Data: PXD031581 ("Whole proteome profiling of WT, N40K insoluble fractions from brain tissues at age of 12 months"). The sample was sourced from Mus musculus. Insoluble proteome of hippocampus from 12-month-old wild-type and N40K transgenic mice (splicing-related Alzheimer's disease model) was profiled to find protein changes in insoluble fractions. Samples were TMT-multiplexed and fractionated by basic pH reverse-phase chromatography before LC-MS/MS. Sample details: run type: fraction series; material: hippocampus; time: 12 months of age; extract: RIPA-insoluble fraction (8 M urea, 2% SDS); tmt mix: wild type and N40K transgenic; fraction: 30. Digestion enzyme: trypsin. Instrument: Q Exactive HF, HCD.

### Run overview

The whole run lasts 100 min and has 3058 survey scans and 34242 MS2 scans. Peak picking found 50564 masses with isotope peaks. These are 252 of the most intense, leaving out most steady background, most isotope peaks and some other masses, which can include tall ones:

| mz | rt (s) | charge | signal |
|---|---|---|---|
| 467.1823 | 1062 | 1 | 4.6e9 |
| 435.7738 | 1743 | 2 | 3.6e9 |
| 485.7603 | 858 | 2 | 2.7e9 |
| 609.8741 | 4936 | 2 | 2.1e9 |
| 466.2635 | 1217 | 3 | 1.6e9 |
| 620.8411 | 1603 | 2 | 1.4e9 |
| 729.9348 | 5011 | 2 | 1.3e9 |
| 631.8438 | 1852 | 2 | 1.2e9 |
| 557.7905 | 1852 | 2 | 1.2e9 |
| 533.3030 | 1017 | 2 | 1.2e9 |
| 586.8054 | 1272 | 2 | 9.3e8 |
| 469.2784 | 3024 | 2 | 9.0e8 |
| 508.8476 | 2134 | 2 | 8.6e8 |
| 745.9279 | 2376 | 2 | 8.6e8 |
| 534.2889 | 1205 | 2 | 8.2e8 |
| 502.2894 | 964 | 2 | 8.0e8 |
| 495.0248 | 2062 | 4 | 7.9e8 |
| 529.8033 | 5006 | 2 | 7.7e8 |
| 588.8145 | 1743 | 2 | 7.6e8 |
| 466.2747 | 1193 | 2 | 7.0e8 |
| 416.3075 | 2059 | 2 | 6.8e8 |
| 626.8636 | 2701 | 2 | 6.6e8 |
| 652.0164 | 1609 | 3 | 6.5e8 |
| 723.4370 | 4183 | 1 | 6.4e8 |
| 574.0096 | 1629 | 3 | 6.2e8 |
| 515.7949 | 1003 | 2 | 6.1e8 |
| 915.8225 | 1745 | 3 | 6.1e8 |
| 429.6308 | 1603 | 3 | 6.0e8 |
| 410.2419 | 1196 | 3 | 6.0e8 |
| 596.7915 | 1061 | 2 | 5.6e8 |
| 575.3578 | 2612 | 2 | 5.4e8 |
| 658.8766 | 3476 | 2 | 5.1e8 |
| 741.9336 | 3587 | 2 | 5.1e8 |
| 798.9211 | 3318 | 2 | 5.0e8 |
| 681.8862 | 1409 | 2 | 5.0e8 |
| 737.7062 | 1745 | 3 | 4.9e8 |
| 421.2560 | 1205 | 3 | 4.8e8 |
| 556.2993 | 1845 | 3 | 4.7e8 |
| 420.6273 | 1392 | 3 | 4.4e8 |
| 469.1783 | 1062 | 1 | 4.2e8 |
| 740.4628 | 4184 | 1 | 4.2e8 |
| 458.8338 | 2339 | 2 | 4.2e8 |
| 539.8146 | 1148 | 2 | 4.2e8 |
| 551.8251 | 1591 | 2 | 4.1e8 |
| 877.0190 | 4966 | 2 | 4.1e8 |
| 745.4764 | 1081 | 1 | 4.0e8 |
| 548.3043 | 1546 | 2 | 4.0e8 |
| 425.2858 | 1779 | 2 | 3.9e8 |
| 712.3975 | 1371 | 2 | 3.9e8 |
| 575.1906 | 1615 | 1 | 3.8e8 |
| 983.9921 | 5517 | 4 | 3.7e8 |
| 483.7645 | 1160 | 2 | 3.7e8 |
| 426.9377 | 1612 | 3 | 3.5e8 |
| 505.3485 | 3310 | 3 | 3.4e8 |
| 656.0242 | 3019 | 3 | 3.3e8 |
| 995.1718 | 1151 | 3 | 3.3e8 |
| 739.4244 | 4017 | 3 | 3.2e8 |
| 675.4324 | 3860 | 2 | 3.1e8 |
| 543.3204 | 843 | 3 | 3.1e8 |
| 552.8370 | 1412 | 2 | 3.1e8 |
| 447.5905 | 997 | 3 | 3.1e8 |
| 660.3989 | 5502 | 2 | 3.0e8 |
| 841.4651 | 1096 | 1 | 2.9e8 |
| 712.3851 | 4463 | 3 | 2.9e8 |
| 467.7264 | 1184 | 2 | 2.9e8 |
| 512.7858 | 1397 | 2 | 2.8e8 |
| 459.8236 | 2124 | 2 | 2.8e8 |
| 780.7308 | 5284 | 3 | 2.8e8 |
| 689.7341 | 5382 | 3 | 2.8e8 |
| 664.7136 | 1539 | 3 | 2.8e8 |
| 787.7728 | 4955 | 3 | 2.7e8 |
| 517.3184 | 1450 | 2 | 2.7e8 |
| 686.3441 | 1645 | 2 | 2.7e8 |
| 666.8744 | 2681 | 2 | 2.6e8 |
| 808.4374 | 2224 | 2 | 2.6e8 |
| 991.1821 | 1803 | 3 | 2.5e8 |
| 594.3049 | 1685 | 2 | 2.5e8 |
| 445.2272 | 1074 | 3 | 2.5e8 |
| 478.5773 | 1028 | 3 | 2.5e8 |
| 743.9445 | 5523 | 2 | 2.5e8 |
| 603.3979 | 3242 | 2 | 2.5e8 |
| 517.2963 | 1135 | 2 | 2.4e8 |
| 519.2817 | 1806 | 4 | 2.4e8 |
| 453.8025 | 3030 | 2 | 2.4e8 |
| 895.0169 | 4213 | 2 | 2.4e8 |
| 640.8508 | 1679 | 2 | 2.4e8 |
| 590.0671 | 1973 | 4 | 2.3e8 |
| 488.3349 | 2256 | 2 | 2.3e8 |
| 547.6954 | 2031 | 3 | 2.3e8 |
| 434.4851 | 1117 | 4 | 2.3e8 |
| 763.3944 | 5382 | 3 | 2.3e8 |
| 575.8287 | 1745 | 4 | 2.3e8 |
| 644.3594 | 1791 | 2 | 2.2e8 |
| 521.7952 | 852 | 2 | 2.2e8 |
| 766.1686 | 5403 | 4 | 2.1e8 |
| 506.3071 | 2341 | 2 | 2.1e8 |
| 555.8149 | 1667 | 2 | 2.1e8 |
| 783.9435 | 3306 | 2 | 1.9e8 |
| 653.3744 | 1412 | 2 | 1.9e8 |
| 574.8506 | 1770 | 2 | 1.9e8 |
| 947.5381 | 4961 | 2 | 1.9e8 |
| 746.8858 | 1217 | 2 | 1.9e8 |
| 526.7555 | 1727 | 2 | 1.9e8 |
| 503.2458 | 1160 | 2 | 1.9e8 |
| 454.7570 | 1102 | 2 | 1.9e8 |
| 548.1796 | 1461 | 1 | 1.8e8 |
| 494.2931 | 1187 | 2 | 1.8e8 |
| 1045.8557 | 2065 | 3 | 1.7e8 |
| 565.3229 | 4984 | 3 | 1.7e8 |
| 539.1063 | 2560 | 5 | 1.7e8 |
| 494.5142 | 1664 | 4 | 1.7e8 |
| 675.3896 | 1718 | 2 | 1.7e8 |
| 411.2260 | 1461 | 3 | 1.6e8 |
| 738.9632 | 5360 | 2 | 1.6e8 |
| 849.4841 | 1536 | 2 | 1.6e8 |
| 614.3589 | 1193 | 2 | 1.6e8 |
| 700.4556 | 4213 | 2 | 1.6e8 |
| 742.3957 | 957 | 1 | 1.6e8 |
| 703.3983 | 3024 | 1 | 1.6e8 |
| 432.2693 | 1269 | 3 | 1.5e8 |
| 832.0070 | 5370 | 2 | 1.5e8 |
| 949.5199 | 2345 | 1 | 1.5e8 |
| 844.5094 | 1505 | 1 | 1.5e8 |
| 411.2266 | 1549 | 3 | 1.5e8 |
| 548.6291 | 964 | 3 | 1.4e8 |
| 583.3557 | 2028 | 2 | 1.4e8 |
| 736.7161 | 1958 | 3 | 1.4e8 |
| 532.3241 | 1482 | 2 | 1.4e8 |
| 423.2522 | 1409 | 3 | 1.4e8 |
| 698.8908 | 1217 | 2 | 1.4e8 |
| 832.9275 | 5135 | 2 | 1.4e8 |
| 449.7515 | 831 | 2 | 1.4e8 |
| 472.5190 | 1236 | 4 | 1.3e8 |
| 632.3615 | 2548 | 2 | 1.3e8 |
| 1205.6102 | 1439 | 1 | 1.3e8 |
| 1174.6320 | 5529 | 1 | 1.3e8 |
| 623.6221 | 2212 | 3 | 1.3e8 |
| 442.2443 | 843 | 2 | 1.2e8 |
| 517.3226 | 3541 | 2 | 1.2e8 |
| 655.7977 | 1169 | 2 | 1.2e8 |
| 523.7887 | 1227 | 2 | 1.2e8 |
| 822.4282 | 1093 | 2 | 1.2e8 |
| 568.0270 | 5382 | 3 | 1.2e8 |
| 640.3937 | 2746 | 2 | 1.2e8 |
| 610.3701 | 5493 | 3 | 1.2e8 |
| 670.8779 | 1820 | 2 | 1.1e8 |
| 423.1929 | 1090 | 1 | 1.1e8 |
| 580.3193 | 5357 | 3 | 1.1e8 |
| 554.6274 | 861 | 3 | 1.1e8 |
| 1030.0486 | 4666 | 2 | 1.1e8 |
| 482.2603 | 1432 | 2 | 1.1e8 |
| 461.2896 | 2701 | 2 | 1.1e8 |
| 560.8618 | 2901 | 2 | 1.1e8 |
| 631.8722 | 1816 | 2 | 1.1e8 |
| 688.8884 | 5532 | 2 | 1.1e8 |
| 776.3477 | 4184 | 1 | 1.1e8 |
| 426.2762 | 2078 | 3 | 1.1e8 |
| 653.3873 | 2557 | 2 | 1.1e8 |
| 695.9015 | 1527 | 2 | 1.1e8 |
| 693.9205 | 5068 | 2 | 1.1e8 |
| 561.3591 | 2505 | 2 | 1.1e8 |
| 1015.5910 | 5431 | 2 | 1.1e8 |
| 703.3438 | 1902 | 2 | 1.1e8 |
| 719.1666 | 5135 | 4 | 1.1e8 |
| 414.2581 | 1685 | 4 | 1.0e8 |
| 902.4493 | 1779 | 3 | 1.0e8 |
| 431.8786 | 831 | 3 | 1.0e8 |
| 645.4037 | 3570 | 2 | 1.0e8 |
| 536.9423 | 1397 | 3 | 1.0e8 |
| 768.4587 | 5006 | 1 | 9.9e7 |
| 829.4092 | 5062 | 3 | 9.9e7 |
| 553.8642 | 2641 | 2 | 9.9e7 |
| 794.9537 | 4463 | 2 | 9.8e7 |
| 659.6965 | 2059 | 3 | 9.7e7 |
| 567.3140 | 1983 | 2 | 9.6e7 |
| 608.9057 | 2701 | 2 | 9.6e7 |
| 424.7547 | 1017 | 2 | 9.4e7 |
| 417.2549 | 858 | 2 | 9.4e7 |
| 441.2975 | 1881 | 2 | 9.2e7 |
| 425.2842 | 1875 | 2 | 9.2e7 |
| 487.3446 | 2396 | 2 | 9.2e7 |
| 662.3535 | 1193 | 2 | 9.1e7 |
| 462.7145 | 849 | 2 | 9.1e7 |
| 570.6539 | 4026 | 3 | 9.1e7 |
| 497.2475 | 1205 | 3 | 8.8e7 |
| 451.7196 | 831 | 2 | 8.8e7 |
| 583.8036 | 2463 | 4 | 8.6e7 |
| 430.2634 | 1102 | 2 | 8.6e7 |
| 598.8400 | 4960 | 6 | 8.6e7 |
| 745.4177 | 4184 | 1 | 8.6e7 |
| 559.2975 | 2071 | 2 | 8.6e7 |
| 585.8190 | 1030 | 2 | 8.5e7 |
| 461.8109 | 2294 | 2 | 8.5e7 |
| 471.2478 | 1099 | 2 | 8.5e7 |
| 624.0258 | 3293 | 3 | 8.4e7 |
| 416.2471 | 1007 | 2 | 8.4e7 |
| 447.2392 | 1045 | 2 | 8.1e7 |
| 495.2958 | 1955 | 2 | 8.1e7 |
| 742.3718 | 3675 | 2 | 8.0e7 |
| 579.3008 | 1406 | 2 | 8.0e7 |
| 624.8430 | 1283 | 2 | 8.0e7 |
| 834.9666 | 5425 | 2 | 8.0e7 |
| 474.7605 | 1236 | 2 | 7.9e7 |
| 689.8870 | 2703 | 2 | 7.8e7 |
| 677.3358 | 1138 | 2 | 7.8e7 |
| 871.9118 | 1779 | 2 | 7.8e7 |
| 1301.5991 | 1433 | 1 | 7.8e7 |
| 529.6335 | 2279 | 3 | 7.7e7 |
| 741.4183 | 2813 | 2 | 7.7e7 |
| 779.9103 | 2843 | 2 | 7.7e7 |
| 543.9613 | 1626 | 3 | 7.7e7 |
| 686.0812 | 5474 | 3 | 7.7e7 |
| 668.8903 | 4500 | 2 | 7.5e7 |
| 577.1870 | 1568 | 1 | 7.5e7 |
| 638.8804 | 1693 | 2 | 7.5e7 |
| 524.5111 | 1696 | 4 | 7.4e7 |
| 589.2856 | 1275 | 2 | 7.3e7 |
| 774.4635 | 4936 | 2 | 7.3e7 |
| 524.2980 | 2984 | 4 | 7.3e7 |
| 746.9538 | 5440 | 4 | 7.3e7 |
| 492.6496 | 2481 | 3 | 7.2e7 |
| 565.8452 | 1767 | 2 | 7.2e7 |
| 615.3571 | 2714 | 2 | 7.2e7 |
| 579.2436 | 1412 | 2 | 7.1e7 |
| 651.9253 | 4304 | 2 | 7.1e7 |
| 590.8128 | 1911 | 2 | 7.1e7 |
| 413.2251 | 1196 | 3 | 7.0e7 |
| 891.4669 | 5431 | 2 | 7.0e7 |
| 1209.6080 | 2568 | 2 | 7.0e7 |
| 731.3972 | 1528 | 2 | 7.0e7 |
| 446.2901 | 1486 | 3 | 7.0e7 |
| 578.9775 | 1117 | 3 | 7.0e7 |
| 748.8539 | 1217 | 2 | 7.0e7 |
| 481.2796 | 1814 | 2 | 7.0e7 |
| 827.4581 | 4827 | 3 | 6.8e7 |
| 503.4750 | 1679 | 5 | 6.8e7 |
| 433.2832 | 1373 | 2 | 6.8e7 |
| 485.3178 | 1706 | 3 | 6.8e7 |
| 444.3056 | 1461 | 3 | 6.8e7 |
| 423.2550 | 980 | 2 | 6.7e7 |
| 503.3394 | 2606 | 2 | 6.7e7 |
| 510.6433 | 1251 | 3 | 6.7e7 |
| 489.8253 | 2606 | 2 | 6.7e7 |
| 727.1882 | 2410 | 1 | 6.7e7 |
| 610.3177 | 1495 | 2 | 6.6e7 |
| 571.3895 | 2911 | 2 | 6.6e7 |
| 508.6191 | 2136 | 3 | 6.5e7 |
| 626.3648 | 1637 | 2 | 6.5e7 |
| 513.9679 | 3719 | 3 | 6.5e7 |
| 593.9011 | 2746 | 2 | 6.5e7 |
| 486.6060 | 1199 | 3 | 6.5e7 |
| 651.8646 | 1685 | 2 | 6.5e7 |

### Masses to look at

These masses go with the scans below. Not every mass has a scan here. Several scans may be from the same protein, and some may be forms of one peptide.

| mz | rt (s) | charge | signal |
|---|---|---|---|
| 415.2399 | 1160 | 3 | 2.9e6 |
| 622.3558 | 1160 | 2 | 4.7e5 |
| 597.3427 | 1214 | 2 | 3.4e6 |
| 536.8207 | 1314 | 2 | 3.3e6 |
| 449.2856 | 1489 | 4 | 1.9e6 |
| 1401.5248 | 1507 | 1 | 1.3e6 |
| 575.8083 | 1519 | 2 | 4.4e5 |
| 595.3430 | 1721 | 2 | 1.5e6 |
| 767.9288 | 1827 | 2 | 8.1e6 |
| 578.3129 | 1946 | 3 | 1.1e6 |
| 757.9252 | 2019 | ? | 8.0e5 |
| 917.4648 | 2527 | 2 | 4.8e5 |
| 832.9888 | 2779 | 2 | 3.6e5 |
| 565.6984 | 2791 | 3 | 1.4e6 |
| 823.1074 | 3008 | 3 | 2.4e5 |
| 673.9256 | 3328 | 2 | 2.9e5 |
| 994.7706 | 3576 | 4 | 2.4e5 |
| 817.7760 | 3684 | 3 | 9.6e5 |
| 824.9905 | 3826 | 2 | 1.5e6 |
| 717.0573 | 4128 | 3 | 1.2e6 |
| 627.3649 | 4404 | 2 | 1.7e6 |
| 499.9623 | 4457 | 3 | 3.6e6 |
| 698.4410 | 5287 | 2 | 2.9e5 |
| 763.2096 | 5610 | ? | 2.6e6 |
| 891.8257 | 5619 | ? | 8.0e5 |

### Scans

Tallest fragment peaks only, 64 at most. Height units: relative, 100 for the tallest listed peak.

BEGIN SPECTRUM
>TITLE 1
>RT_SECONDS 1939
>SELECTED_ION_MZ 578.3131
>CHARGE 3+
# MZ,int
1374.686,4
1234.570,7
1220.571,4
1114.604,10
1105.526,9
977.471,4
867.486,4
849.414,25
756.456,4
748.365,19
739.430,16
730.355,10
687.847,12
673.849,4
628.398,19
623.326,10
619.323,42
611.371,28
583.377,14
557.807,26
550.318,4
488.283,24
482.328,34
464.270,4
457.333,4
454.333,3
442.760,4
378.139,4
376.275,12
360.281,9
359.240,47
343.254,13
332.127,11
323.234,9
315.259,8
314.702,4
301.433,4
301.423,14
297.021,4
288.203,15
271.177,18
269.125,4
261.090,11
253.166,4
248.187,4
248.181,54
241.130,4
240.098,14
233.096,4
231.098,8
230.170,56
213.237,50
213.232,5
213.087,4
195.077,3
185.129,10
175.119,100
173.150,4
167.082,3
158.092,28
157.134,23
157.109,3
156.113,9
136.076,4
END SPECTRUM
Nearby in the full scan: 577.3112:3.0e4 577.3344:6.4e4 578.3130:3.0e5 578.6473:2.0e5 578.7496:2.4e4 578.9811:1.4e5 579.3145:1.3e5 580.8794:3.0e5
Rank 1: (+229.16)-LREQQTEMEAIR (prob. 99%)
Labelled peaks: 175.119 = y1 | 230.170 = whole tag | 359.240 = y3 | 619.323 = y5 | 482.328 = b2-NH3 | 611.371 = b3-NH3 | 158.092 = y1-NH3 | 557.807 = b7++ | 849.414 = y7 | 488.283 = y4 | 157.134 = internal AI-CO | 628.398 = b3 | 748.365 = y6 | 271.177 = y2-NH3 | 739.430 = b4-NH3 | 288.203 = y2 | 343.254 = b1 | 687.847 = b9++ | 261.090 = internal EM | 332.127 = internal MEA | 185.129 = internal AI | 623.326 = b8++ | 1114.604 = b7 | 730.355 = y6-H2O | 1105.526 = y9 | 315.259 = a1 | 231.098 = internal TE | 1234.570 = y10 | 867.486 = b5-NH3 | 756.456 = b4 | 233.096 = internal EM-CO | 442.760 = b5++ | 1374.686 = b9 | 977.471 = y8 | 314.702 = b3++ | 213.087 = internal TE-H2O | 157.109 = y1-H2O

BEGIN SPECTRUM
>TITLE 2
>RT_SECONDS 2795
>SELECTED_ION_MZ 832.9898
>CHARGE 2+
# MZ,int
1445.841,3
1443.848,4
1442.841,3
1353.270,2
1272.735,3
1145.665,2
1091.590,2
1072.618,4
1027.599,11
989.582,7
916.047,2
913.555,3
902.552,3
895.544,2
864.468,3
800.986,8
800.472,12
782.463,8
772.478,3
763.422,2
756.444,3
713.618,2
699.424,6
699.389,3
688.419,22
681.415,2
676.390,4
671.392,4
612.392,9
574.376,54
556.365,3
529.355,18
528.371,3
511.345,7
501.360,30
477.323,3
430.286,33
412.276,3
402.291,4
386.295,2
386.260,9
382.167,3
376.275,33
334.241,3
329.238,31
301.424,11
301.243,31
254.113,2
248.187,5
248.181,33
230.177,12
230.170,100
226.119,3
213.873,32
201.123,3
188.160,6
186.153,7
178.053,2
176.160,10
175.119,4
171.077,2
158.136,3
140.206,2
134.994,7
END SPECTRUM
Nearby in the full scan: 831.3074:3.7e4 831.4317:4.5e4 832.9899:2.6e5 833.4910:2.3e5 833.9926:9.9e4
Rank 1: (+229.16)-VTVM(+15.99)STINPTK(+229.16) (prob. 99%)
Labelled peaks: 230.170 = whole tag | 574.376 = y3 | 430.286 = b2 | 376.275 = y1 | 329.238 = b1 | 301.243 = a1 | 501.360 = a3 | 688.419 = y4 | 529.355 = b3 | 800.472 = b6-CH4SO | 1027.599 = b8-CH4SO | 612.392 = b4-CH4SO | 800.986 = precursor-CH4SO++ | 989.582 = y7 | 511.345 = b3-H2O | 699.424 = b5-CH4SO | 676.390 = b4 | 402.291 = a2 | 1072.618 = y8-CH4SO | 671.392 = y4-NH3 | 412.276 = b2-H2O | 477.323 = y2 | 913.555 = b7-CH4SO | 556.365 = y3-H2O | 201.123 = internal TV | 902.552 = y6 | 864.468 = b6 | 1272.735 = y10-CH4SO | 763.422 = b5 | 1091.590 = b8

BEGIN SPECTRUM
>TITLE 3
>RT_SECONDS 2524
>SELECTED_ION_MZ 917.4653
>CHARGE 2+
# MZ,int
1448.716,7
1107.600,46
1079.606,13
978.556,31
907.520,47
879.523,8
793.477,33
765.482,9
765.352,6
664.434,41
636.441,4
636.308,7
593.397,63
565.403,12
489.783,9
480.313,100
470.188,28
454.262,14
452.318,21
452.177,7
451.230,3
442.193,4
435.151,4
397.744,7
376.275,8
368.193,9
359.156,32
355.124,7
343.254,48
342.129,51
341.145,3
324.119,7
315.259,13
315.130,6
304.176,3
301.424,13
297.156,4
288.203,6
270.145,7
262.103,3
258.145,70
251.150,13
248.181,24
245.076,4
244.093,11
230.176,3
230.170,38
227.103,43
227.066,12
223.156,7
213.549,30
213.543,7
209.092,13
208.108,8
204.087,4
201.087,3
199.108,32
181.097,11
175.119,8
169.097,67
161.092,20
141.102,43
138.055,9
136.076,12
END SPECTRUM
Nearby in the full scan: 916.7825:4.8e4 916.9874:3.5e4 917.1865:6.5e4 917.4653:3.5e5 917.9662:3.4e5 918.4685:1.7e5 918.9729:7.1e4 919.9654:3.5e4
Rank 1: (+229.16)-LHLAENAEPEDQPAA (prob. 99%)
Labelled peaks: 480.313 = b2 | 258.145 = y3 | 169.097 = internal PA | 593.397 = b3 | 342.129 = internal PED | 343.254 = b1 | 907.520 = b6 | 1107.600 = b8 | 227.103 = internal EP | 141.102 = internal PA-CO | 664.434 = b4 | 230.170 = whole tag | 793.477 = b5 | 199.108 = internal EP-CO | 978.556 = b7 | 470.188 = internal PEDQ | 452.318 = a2 | 161.092 = y2 | 251.150 = internal HL | 1079.606 = a8 | 209.092 = internal EP-H2O | 315.259 = a1 | 565.403 = a3 | 227.066 = internal ED-H2O | 244.093 = internal EN | 489.783 = b7++ | 765.482 = a5 | 368.193 = y4-H2O | 879.523 = a6 | 1448.716 = b11 | 223.156 = internal HL-CO | 324.119 = internal PED-H2O | 315.130 = internal AEN | 636.441 = a4 | 297.156 = internal QPA | 245.076 = internal ED | 201.087 = internal AE | 341.145 = internal DQP | 451.230 = internal HLAE

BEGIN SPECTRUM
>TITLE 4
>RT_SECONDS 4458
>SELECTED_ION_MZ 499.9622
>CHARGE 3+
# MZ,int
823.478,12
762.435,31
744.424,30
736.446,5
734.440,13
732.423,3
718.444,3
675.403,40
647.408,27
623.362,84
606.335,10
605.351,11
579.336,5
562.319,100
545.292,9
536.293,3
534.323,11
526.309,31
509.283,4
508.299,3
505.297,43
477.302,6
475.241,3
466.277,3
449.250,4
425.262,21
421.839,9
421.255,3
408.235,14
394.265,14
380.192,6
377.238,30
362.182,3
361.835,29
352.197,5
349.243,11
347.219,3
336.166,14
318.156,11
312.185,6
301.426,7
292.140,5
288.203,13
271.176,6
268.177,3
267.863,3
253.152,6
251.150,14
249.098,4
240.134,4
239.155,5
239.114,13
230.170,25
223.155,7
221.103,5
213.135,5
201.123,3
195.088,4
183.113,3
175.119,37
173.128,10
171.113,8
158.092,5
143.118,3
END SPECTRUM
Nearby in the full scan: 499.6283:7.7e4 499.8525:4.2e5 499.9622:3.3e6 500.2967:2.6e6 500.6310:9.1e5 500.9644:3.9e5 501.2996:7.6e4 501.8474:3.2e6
Rank 1: (+229.16)-FQGLSLPTHLR (prob. 99%)
Labelled peaks: 562.319 = b3 | 623.362 = y5 | 505.297 = b2 | 675.403 = b4 | 175.119 = y1 | 526.309 = y4 | 762.435 = b5 | 377.238 = b1 | 744.424 = b5-H2O | 647.408 = a4 | 230.170 = whole tag | 425.262 = y3 | 336.166 = internal PTH | 408.235 = y3-NH3 | 251.150 = internal HL | 734.440 = a5 | 239.114 = internal TH | 288.203 = y2 | 823.478 = y7 | 349.243 = a1 | 534.323 = a3 | 605.351 = y5-H2O | 318.156 = internal PTH-H2O | 173.128 = internal LS-CO | 606.335 = y5-NH3 | 545.292 = b3-NH3 | 171.113 = internal GL | 223.155 = internal HL-CO | 312.185 = y5++ | 477.302 = a2 | 271.176 = y2-NH3 | 158.092 = y1-NH3 | 736.446 = y6 | 352.197 = internal THL | 221.103 = internal TH-H2O | 213.135 = y3++ | 449.250 = internal LPTH | 509.283 = y4-NH3 | 183.113 = internal LS-H2O | 201.123 = internal LS | 508.299 = y4-H2O | 143.118 = internal GL-CO

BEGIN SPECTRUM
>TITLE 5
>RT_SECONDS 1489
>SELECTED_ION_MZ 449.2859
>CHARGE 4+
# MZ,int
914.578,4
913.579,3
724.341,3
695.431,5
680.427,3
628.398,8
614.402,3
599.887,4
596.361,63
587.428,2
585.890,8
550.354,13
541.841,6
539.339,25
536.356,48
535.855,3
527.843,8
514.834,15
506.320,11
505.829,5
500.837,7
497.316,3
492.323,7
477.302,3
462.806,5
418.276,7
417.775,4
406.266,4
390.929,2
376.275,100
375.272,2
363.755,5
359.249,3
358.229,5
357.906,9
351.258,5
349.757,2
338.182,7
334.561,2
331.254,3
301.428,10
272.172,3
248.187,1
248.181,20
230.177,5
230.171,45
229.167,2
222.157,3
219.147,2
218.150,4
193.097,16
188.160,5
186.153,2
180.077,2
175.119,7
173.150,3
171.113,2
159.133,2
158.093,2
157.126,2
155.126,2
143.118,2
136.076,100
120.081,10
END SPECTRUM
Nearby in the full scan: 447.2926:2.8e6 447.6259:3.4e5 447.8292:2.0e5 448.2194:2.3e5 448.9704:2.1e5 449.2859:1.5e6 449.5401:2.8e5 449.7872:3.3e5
Rank 1: (+229.16)-K(+229.16)RPTSAVGYK(+229.16) (prob. 99%)
Labelled peaks: 376.275 = y1 | 136.076 = imm Y | 596.361 = y3 | 230.171 = whole tag | 539.339 = y2 | 514.834 = b5++ | 550.354 = b6++ | 506.320 = b5-NH3++ | 628.398 = b8++ | 541.841 = b6-NH3++ | 695.431 = y4 | 462.806 = b4-NH3++ | 505.829 = b5-H2O++ | 363.755 = b2-NH3++ | 599.887 = b7++ | 359.249 = y1-NH3 | 587.428 = b1 | 143.118 = internal AV-CO | 171.113 = internal AV

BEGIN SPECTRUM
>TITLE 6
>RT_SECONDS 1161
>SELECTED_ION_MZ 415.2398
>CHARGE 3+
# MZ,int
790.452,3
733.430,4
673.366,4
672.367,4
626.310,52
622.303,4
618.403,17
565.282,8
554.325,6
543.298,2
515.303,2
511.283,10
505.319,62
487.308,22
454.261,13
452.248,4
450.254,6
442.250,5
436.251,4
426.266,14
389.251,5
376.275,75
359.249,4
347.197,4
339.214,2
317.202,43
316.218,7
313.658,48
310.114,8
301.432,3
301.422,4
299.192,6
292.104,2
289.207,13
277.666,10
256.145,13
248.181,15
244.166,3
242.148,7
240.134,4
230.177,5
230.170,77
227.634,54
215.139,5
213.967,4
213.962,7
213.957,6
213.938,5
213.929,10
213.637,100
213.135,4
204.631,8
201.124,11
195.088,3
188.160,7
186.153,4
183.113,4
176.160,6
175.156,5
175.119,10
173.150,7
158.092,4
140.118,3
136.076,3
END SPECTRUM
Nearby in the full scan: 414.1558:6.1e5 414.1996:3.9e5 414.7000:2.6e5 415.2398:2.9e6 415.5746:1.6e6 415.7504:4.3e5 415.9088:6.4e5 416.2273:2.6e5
Rank 1: (+229.16)-SHGDLEK(+229.16) (prob. 99%)
Labelled peaks: 230.170 = whole tag | 376.275 = y1 | 505.319 = y2 | 227.634 = b2++ | 626.310 = b4 | 313.658 = b4++ | 317.202 = b1 | 487.308 = y2-H2O | 618.403 = y3 | 426.266 = a2 | 256.145 = b3++ | 454.261 = b2 | 289.207 = a1 | 511.283 = b3 | 310.114 = internal HGD | 436.251 = b2-H2O | 359.249 = y1-NH3 | 733.430 = y4 | 195.088 = internal HG | 790.452 = y5

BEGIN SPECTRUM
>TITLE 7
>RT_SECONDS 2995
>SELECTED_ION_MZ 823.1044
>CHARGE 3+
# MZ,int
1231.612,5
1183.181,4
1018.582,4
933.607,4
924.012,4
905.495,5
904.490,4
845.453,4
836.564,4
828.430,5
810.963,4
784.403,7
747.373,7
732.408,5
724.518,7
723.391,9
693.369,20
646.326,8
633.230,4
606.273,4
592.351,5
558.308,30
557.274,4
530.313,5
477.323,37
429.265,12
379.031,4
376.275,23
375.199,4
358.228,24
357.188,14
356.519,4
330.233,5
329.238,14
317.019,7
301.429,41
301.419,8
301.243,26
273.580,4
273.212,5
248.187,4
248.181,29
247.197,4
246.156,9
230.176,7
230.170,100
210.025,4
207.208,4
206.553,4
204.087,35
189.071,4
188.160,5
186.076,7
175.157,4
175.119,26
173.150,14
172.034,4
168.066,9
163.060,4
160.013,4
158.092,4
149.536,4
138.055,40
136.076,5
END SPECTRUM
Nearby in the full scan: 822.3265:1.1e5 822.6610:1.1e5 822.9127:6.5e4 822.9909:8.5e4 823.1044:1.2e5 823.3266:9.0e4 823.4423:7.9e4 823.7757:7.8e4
Rank 1: (+229.16)-QAEPEK(+229.16)EDIM(+15.99)VMDTK(+229.16) (prob. 98%)
Labelled peaks: 230.170 = whole tag | 477.323 = y2 | 558.308 = b3 | 358.228 = b1 | 376.275 = y1 | 693.369 = b8++ | 429.265 = b2 | 723.391 = y4 | 784.403 = b5 | 905.495 = y6-CH4SO | 330.233 = a1 | 530.313 = a3 | 592.351 = y3 | 828.430 = internal PEK(+229.16)ED | 1018.582 = y7-CH4SO

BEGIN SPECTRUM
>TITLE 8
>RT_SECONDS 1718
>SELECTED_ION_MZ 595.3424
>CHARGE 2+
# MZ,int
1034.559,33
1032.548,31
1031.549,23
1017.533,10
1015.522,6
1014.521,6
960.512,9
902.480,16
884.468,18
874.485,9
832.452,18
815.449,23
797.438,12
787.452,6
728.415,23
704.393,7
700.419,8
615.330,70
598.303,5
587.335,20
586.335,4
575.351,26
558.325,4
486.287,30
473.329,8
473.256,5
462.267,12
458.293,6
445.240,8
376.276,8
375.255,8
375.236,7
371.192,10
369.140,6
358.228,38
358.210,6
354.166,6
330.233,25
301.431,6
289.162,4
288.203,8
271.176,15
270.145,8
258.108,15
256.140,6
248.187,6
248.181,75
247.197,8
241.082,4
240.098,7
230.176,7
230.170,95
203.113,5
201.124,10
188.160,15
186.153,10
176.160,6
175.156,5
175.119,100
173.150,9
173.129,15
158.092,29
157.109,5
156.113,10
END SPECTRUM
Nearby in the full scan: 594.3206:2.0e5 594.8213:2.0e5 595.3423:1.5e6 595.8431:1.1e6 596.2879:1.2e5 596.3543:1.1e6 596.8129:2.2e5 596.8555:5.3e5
Rank 1: (+229.16)-QQELSSLR (prob. 99%)
Labelled peaks: 175.119 = y1 | 230.170 = whole tag | 615.330 = b3 | 358.228 = b1 | 486.287 = b2 | 158.092 = y1-NH3 | 575.351 = y5 | 330.233 = a1 | 728.415 = b4 | 815.449 = b5 | 587.335 = a3 | 884.468 = b6-H2O | 832.452 = y7 | 902.480 = b6 | 173.129 = internal LS-CO | 271.176 = y2-NH3 | 258.108 = internal QE | 462.267 = y4 | 797.438 = b5-H2O | 201.124 = internal LS | 371.192 = internal QEL | 874.485 = a6 | 445.240 = y4-NH3 | 288.203 = y2 | 700.419 = a4 | 375.236 = y3 | 704.393 = y6 | 240.098 = internal QE-H2O | 358.210 = y3-NH3 | 458.293 = a2 | 787.452 = a5 | 598.303 = b3-NH3 | 157.109 = y1-H2O | 558.325 = y5-NH3 | 586.335 = precursor-H2O++

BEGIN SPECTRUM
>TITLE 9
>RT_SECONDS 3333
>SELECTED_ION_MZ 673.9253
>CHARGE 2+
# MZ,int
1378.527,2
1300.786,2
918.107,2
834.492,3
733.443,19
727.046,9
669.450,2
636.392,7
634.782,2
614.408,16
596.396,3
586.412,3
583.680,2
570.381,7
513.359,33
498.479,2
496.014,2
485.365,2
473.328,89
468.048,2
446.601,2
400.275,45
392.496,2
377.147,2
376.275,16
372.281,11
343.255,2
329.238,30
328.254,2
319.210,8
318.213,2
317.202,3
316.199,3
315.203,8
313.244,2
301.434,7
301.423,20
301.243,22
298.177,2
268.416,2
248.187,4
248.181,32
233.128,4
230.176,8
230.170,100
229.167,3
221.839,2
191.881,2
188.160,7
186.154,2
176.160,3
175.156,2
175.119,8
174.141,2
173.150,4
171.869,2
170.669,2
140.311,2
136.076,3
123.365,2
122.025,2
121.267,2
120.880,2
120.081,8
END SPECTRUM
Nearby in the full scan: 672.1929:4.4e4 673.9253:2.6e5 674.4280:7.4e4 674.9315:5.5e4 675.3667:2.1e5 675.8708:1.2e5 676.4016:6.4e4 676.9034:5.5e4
Rank 1: (+229.16)-VALTPYPK(+229.16) (prob. 99%)
Labelled peaks: 230.170 = whole tag | 473.328 = y2 | 400.275 = b2 | 513.359 = b3 | 329.238 = b1 | 301.243 = a1 | 733.443 = y4 | 614.408 = b4 | 376.275 = y1 | 372.281 = a2 | 636.392 = y3 | 596.396 = b4-H2O | 834.492 = y5 | 586.412 = a4 | 136.076 = imm Y | 485.365 = a3

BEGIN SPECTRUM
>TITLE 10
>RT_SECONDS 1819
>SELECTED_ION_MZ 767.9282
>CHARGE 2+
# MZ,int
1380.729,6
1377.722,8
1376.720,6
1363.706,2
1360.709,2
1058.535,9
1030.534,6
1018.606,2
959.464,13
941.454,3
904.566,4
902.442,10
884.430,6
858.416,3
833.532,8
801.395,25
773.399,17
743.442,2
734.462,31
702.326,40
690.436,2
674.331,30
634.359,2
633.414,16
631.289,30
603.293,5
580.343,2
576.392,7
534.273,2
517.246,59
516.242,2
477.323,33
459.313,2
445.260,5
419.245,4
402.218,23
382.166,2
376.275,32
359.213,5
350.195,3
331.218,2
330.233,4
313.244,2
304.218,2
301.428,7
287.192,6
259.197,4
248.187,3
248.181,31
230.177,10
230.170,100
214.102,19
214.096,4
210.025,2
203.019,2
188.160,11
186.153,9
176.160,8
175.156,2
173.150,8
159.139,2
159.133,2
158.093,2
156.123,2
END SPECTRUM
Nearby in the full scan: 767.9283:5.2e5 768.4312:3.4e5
Rank 1: (+229.16)-GDDNAVTGVTK(+229.16) (prob. 99%)
Labelled peaks: 230.170 = whole tag | 517.246 = b3 | 702.326 = b5 | 477.323 = y2 | 376.275 = y1 | 734.462 = y5 | 631.289 = b4 | 674.331 = a5 | 801.395 = b6 | 402.218 = b2 | 773.399 = a6 | 633.414 = y4 | 959.464 = b8 | 902.442 = b7 | 1058.535 = b9 | 833.532 = y6 | 576.392 = y3 | 287.192 = b1 | 884.430 = b7-H2O | 1030.534 = a9 | 603.293 = a4 | 904.566 = y7 | 259.197 = a1 | 941.454 = b8-H2O | 459.313 = y2-H2O | 1018.606 = y8

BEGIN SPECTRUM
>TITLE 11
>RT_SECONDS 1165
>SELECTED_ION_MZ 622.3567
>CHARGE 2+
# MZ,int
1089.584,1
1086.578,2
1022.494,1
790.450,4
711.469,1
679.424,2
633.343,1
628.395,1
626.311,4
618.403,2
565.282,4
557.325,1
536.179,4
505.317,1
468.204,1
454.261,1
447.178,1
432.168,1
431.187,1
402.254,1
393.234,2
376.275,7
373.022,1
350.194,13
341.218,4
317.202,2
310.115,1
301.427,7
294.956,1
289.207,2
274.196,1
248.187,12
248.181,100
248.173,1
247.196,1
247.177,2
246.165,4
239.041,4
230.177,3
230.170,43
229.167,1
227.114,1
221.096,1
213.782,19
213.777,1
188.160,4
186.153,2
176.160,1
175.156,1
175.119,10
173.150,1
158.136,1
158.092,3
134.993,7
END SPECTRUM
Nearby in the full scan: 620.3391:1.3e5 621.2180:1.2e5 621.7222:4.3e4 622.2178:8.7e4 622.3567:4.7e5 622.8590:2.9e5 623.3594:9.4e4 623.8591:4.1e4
Same neutral mass as scan 6, at another charge and at about the same time. Recurring here: that scan's b1, b2, b4, y1, y2, y3 and y5.
Rank 1: (+229.16)-SHGDLEK(+229.16) (prob. 90%)
Labelled peaks: 230.170 = whole tag | 376.275 = y1 | 790.450 = y5 | 626.311 = b4 | 618.403 = y3 | 317.202 = b1 | 289.207 = a1 | 505.317 = y2 | 454.261 = b2

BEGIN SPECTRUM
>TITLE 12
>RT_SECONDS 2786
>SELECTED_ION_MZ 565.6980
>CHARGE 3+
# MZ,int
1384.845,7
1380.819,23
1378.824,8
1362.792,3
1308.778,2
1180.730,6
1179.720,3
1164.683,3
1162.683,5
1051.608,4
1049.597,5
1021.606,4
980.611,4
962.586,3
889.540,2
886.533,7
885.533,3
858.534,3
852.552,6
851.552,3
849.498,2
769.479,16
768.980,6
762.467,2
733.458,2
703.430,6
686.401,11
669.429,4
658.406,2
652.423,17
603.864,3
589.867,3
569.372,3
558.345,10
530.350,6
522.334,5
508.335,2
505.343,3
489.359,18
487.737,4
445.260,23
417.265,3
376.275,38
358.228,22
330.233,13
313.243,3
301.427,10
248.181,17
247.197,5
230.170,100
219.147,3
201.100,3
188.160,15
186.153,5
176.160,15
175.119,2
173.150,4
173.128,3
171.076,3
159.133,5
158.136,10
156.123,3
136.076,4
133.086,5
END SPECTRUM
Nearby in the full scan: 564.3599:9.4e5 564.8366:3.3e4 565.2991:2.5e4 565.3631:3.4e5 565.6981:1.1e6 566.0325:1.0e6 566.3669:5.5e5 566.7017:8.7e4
Rank 1: (+229.16)-QSIQK(+229.16)YIK(+229.16) (prob. 99%)
Labelled peaks: 230.170 = whole tag | 376.275 = y1 | 445.260 = b2 | 358.228 = b1 | 489.359 = y2 | 652.423 = y3 | 330.233 = a1 | 686.401 = b4 | 558.345 = b3 | 530.350 = a3 | 522.334 = b5++ | 136.076 = imm Y | 669.429 = y7++ | 417.265 = a2 | 603.864 = b6++ | 505.343 = y4++ | 569.372 = y5++ | 762.467 = internal IQK(+229.16)Y | 658.406 = a4

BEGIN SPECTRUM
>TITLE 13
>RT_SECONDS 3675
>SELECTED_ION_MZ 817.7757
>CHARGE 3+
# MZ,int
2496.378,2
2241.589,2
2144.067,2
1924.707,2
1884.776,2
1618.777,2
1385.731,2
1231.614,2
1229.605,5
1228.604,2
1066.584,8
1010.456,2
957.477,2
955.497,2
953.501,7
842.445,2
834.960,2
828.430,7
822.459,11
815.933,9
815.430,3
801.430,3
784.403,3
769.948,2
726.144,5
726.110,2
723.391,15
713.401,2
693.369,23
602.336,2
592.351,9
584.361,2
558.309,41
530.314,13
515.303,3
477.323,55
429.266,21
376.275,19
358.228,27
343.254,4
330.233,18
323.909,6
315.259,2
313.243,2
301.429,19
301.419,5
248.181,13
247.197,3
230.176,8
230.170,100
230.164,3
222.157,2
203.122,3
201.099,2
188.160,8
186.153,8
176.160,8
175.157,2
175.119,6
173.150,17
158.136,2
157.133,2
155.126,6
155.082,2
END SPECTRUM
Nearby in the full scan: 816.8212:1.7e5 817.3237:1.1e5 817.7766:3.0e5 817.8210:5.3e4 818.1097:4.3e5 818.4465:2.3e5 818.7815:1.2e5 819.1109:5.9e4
Against scan 7, the neutral mass is about 15.99 Da lighter. Recurring here: scan 7's b2, b3, b5, b8++, y1, y2, y3 and y4.
Rank 1: (+229.16)-QAEPEK(+229.16)EDIMVMDTK(+229.16) (prob. 99%)
Labelled peaks: 230.170 = whole tag | 477.323 = y2 | 558.309 = b3 | 358.228 = b1 | 693.369 = b8++ | 429.266 = b2 | 376.275 = y1 | 330.233 = a1 | 723.391 = y4 | 530.314 = a3 | 822.459 = y5 | 592.351 = y3 | 1066.584 = y7 | 828.430 = internal PEK(+229.16)ED | 953.501 = y6 | 815.430 = b10++ | 784.403 = b5 | 602.336 = internal K(+229.16)ED | 1385.731 = b8 | 584.361 = internal PEK(+229.16) | 713.401 = internal EPEK(+229.16)

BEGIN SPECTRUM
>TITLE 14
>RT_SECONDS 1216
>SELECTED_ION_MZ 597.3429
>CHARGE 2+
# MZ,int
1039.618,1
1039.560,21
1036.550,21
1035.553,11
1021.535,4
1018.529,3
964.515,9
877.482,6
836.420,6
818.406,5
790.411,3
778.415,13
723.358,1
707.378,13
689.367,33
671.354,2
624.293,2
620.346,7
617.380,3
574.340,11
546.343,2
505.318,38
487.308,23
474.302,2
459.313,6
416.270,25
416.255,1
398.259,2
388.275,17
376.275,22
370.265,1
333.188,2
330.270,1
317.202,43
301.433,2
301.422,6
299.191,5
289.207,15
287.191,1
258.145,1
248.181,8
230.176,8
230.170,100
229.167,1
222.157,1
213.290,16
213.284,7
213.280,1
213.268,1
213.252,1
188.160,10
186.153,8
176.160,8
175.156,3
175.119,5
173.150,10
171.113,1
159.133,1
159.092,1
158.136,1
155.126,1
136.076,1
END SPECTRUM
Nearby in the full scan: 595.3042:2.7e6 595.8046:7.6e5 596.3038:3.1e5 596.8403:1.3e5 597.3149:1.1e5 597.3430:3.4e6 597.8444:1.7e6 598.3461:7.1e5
Rank 1: (+229.16)-SVASDEK(+229.16) (prob. 99%)
Labelled peaks: 230.170 = whole tag | 317.202 = b1 | 505.318 = y2 | 689.367 = b5 | 416.270 = b2 | 487.308 = b3 | 376.275 = y1 | 388.275 = a2 | 289.207 = a1 | 778.415 = y5 | 707.378 = y4 | 574.340 = b4 | 620.346 = y3 | 877.482 = y6 | 459.313 = a3 | 818.406 = b6 | 790.411 = a6 | 671.354 = b5-H2O | 546.343 = a4 | 398.259 = b2-H2O | 258.145 = internal VAS | 171.113 = internal VA

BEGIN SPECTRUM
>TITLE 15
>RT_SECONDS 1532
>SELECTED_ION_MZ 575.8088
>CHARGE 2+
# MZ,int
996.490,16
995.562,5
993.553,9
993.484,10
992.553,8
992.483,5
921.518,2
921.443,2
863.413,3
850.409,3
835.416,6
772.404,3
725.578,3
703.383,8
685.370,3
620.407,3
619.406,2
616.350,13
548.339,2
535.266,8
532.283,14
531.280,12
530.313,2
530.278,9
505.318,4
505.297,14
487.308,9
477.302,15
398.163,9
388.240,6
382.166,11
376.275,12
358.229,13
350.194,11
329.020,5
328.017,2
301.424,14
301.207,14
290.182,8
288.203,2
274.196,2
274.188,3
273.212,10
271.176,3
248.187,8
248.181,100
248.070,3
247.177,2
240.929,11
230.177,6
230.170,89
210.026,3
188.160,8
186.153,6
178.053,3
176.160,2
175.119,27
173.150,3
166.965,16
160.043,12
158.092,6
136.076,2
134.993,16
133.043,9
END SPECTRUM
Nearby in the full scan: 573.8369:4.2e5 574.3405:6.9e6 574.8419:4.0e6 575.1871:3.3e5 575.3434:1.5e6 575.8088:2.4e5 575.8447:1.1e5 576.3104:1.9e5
Rank 1: (+229.16)-ASVESC(+57.02)IR (prob. 99%)
Labelled peaks: 230.170 = whole tag | 175.119 = y1 | 301.207 = b1 | 616.350 = b4 | 273.212 = a1 | 487.308 = b3 | 133.043 = imm C(cam) | 535.266 = y4 | 703.383 = b5 | 158.092 = y1-NH3 | 388.240 = b2 | 835.416 = a6 | 850.409 = y7 | 863.413 = b6 | 685.370 = b5-H2O | 271.176 = y2-NH3 | 288.203 = y2

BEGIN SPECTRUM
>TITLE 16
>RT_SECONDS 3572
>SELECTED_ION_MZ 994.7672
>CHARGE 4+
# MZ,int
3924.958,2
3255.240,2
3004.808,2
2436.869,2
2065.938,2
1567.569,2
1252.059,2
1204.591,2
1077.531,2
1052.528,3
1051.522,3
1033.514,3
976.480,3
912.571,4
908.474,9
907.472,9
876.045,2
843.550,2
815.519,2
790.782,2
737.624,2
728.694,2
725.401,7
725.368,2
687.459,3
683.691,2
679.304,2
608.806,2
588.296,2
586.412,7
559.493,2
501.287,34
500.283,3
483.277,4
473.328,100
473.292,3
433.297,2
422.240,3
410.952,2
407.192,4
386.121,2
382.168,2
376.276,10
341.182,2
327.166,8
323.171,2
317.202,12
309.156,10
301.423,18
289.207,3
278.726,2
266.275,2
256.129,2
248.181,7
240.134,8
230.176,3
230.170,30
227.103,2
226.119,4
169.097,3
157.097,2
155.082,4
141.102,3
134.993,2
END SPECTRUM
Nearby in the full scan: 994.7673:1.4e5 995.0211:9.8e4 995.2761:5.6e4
Rank 1: (+229.16)-SPSPPPDGSPAATPEIRVN(+0.98)HEPEPASGASPGATIPK(+229.16) at M+1 (prob. 75%) or (+229.16)-SPSPPPDGSPAATPEIRVNHEPEPASGASPGATIPK(+229.16) at M+2 (prob. 15%)
Labelled peaks under the best match: 473.328 = y2 | 501.287 = b3 | 230.170 = whole tag | 317.202 = b1 | 376.276 = y1 | 908.474 = b7 13C | 907.472 = b7 | 327.166 = internal SPAA | 240.134 = internal PAA | 586.412 = y3 | 912.571 = y7 | 226.119 = internal PGA | 155.082 = internal PG | 407.192 = internal PPPD | 483.277 = b3-H2O | 169.097 = internal PA | 289.207 = a1 | 1052.528 = b9 13C | 687.459 = y4 | 1051.522 = b9 | 473.292 = a3 | 141.102 = internal PA-CO | 1033.514 = b9-H2O | 256.129 = internal SPA | 227.103 = internal PE | 815.519 = y6 | 341.182 = internal PAAT

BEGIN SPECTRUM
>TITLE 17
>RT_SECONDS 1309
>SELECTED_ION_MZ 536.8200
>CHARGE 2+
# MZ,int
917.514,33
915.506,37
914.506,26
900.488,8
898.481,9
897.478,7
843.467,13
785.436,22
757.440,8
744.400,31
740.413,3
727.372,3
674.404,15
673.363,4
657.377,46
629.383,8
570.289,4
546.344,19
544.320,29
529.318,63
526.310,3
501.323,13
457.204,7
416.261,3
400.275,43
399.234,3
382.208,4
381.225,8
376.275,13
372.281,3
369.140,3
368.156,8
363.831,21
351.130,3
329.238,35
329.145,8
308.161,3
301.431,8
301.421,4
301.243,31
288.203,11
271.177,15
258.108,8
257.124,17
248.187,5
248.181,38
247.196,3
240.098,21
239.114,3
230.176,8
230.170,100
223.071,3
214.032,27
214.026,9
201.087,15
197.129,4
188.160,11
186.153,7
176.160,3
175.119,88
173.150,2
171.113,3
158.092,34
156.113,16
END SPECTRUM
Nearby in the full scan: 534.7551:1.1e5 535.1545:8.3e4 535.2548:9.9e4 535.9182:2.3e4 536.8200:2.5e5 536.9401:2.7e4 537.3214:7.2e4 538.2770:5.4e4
Rank 1: (+229.16)-VAEQQLR (prob. 99%)
Labelled peaks: 230.170 = whole tag | 175.119 = y1 | 529.318 = b3 | 657.377 = b4 | 400.275 = b2 | 329.238 = b1 | 158.092 = y1-NH3 | 301.243 = a1 | 744.400 = y6 | 544.320 = y4 | 785.436 = b5 | 240.098 = internal EQ-H2O | 257.124 = internal QQ | 201.087 = internal AE | 271.177 = y2-NH3 | 501.323 = a3 | 288.203 = y2 | 329.145 = internal AEQ | 258.108 = internal EQ | 629.383 = a4 | 757.440 = a5 | 457.204 = internal AEQQ | 673.363 = y5 | 372.281 = a2 | 416.261 = y3 | 526.310 = y4-H2O | 727.372 = y6-NH3 | 399.234 = y3-NH3

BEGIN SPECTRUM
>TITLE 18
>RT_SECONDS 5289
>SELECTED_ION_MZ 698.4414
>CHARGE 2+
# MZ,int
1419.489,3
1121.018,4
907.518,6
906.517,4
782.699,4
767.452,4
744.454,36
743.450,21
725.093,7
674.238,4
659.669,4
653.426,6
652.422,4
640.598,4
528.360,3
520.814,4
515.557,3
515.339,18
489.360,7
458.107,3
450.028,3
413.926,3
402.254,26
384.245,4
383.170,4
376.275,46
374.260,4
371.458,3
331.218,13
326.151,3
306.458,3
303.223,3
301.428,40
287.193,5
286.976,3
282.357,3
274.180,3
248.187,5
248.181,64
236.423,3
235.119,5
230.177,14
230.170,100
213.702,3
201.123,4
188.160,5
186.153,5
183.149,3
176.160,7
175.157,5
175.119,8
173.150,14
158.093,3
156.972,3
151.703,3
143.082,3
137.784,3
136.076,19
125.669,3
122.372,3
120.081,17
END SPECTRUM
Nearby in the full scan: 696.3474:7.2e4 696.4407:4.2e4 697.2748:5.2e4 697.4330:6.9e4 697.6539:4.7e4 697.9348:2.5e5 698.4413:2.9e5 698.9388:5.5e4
Rank 1: (+229.16)-TALLDYIK(+229.16) at M+1 (prob. 99%)
Labelled peaks: 230.170 = whole tag | 376.275 = y1 | 744.454 = b5 13C | 402.254 = b2 | 743.450 = b5 | 136.076 = imm Y | 515.339 = b3 | 331.218 = b1 | 489.360 = y2 | 653.426 = y3 13C | 907.518 = b6 13C | 767.452 = y4 | 906.517 = b6 | 652.422 = y3 | 384.245 = b2-H2O | 374.260 = a2 | 303.223 = a1

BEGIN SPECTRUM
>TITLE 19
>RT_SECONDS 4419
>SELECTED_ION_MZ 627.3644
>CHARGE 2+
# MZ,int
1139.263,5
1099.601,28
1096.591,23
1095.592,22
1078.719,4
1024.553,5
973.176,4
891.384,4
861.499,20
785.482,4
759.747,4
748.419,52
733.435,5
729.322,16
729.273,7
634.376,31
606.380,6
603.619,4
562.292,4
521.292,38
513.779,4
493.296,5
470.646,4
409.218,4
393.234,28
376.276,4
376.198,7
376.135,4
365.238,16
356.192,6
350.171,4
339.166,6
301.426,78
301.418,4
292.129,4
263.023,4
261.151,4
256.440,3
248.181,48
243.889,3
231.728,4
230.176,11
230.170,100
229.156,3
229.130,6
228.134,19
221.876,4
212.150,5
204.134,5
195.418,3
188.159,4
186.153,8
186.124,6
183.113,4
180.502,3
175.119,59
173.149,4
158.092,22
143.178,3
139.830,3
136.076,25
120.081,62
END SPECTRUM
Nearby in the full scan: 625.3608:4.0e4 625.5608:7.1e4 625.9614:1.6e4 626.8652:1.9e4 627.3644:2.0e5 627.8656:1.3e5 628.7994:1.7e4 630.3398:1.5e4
Rank 1: (+229.16)-YQLNLFAR (prob. 98%)
Labelled peaks: 230.170 = whole tag | 120.081 = imm F | 175.119 = y1 | 748.419 = b4 | 521.292 = b2 | 634.376 = b3 | 393.234 = b1 | 136.076 = imm Y | 158.092 = y1-NH3 | 861.499 = b5 | 228.134 = internal LN | 365.238 = a1 | 376.198 = y3-NH3 | 229.130 = y2-NH3 | 356.192 = internal QLN | 606.380 = a3 | 733.435 = y6 | 493.296 = a2

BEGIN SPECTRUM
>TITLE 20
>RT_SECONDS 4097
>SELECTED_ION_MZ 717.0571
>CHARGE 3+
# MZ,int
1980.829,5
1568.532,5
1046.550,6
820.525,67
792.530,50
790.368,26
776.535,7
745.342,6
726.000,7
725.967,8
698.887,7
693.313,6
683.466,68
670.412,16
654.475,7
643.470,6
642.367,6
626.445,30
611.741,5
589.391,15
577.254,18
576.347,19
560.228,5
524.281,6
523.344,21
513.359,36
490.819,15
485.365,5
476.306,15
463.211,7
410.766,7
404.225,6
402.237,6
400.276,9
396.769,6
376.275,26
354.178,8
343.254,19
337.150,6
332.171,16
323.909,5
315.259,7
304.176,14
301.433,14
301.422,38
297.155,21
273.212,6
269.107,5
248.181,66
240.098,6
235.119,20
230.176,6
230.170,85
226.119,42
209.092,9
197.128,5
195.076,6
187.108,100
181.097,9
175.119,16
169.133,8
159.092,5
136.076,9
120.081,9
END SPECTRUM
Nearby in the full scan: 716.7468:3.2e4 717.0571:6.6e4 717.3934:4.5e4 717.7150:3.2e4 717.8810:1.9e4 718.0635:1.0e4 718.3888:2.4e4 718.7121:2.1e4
Rank 1: (+229.16)-IGLLGHPPHMNVNPQQPA (prob. 99%)
Labelled peaks: 187.108 = y2 | 230.170 = whole tag | 683.466 = b5 | 820.525 = b6 | 792.530 = a6 | 513.359 = b3 | 626.445 = b4 | 297.155 = y3-H2O | 343.254 = b1 | 576.347 = b9++ | 577.254 = internal PPHMN | 332.171 = internal HPP | 400.276 = b2 | 354.178 = internal PQQ | 410.766 = b6++ | 698.887 = b11++ | 315.259 = a1 | 463.211 = internal PPHM | 693.313 = internal PHMNVN | 485.365 = a3

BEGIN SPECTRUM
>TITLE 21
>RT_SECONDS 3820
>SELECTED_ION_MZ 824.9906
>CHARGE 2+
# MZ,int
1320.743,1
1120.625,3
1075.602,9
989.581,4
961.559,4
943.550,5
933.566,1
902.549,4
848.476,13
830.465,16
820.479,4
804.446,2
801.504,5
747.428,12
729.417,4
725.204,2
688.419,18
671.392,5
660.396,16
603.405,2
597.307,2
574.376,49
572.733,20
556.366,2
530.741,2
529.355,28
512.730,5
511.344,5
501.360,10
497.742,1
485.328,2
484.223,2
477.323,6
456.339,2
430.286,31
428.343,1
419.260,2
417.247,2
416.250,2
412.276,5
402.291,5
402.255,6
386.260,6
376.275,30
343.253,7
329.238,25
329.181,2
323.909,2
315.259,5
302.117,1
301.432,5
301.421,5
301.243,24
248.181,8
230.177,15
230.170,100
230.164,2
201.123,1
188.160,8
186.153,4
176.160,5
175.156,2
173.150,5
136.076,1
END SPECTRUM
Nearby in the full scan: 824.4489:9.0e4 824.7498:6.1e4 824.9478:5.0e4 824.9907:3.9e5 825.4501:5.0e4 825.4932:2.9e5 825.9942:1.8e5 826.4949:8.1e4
Against scan 2, the neutral mass is about 16.00 Da lighter. The peaks in common include scan 2's b2, b3, y1, y2, y3, y4, y6 and y7. Shifted by that mass: scan 2's b4 to 660.396, b5 to 747.428, b6 to 848.476, b8 to 1075.602.
Rank 1: (+229.16)-VTVMSTINPTK(+229.16) (prob. 99%)
Labelled peaks: 230.170 = whole tag | 574.376 = y3 | 430.286 = b2 | 376.275 = y1 | 529.355 = b3 | 329.238 = b1 | 301.243 = a1 | 688.419 = y4 | 830.465 = b6-H2O | 660.396 = b4 | 848.476 = b6 | 747.428 = b5 | 501.360 = a3 | 1075.602 = b8 | 477.323 = y2 | 511.344 = b3-H2O | 671.392 = y4-NH3 | 412.276 = b2-H2O | 402.291 = a2 | 943.550 = b7-H2O | 801.504 = y5 | 820.479 = a6 | 989.581 = y7 | 961.559 = b7 | 902.549 = y6 | 729.417 = b5-H2O | 1120.625 = y8 | 556.366 = y3-H2O | 329.181 = internal TIN | 1320.743 = y10 | 201.123 = internal TV | 933.566 = a7

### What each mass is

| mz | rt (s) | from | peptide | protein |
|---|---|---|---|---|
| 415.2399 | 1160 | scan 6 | (+229.16)-SHGDLEK(+229.16) | Cep250 |
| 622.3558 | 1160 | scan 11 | (+229.16)-SHGDLEK(+229.16) | Cep250 |
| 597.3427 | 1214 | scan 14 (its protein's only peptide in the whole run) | (+229.16)-SVASDEK(+229.16) | Synm (rests on one peptide) |
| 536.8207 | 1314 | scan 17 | (+229.16)-VAEQQLR | Cep250 |
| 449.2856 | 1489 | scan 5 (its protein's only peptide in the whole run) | (+229.16)-K(+229.16)RPTSAVGYK(+229.16) | Kif3c (rests on one peptide) |
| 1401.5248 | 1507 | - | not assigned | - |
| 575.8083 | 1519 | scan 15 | (+229.16)-ASVESC(+57.02)IR | Itpr1 (or a close relative) |
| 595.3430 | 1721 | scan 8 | (+229.16)-QQELSSLR | Cep250 |
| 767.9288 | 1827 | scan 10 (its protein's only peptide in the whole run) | (+229.16)-GDDNAVTGVTK(+229.16) | Gabrb2 (rests on one peptide) |
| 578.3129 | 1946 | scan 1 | (+229.16)-LREQQTEMEAIR | Cep250 |
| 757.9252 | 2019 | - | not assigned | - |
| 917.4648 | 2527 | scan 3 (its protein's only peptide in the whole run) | (+229.16)-LHLAENAEPEDQPAA | Ccdc28b (rests on one peptide) |
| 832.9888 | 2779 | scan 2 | (+229.16)-VTVM(+15.99)STINPTK(+229.16) | Prp4k |
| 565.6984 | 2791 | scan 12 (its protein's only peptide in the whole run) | (+229.16)-QSIQK(+229.16)YIK(+229.16) | H1-0 (rests on one peptide) |
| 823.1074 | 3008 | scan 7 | (+229.16)-QAEPEK(+229.16)EDIM(+15.99)VMDTK(+229.16) | Itpr1 |
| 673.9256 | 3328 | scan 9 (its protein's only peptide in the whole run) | (+229.16)-VALTPYPK(+229.16) | Spg11 (rests on one peptide) |
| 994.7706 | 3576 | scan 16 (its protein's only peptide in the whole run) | (+229.16)-SPSPPPDGSPAATPEIRVN(+0.98)HEPEPASGASPGATIPK(+229.16) at M+1 (uncertain) | Bin1 (rests on one peptide) |
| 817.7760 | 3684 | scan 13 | (+229.16)-QAEPEK(+229.16)EDIMVMDTK(+229.16) | Itpr1 |
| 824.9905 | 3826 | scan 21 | (+229.16)-VTVMSTINPTK(+229.16) | Prp4k |
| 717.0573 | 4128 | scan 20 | (+229.16)-IGLLGHPPHMNVNPQQPA | Itpr1 |
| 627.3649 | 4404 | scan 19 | (+229.16)-YQLNLFAR | Itpr1 (or a close relative) |
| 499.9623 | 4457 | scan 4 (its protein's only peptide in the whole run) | (+229.16)-FQGLSLPTHLR | Mrpl39 (rests on one peptide) |
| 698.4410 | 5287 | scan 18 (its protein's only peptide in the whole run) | (+229.16)-TALLDYIK(+229.16) at M+1 | Spg11 (rests on one peptide) |
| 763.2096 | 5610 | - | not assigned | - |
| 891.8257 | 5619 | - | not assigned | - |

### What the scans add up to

- Scans 1, 6, 8, 11 and 17: 4 peptides of Centrosome-associated protein CEP250 (Cep250, Q60952). These scans cover residues 271-277, 892-903, 1073-1080 and 1127-1133 of its 2414 residues.
- Scans 7, 13, 15, 19 and 20: 4 peptides of Inositol 1,4,5-trisphosphate-gated calcium channel ITPR1 (Itpr1, P11881). These scans cover residues 735-742, 957-971, 1530-1537 and 2732-2749 of its 2749 residues. 2 of the peptides could also come from a close relative.
- Scans 9 and 18: 2 peptides of Spatacsin (Spg11, Q3UHA3). These scans cover residues 1110-1117 and 2188-2195 of its 2430 residues.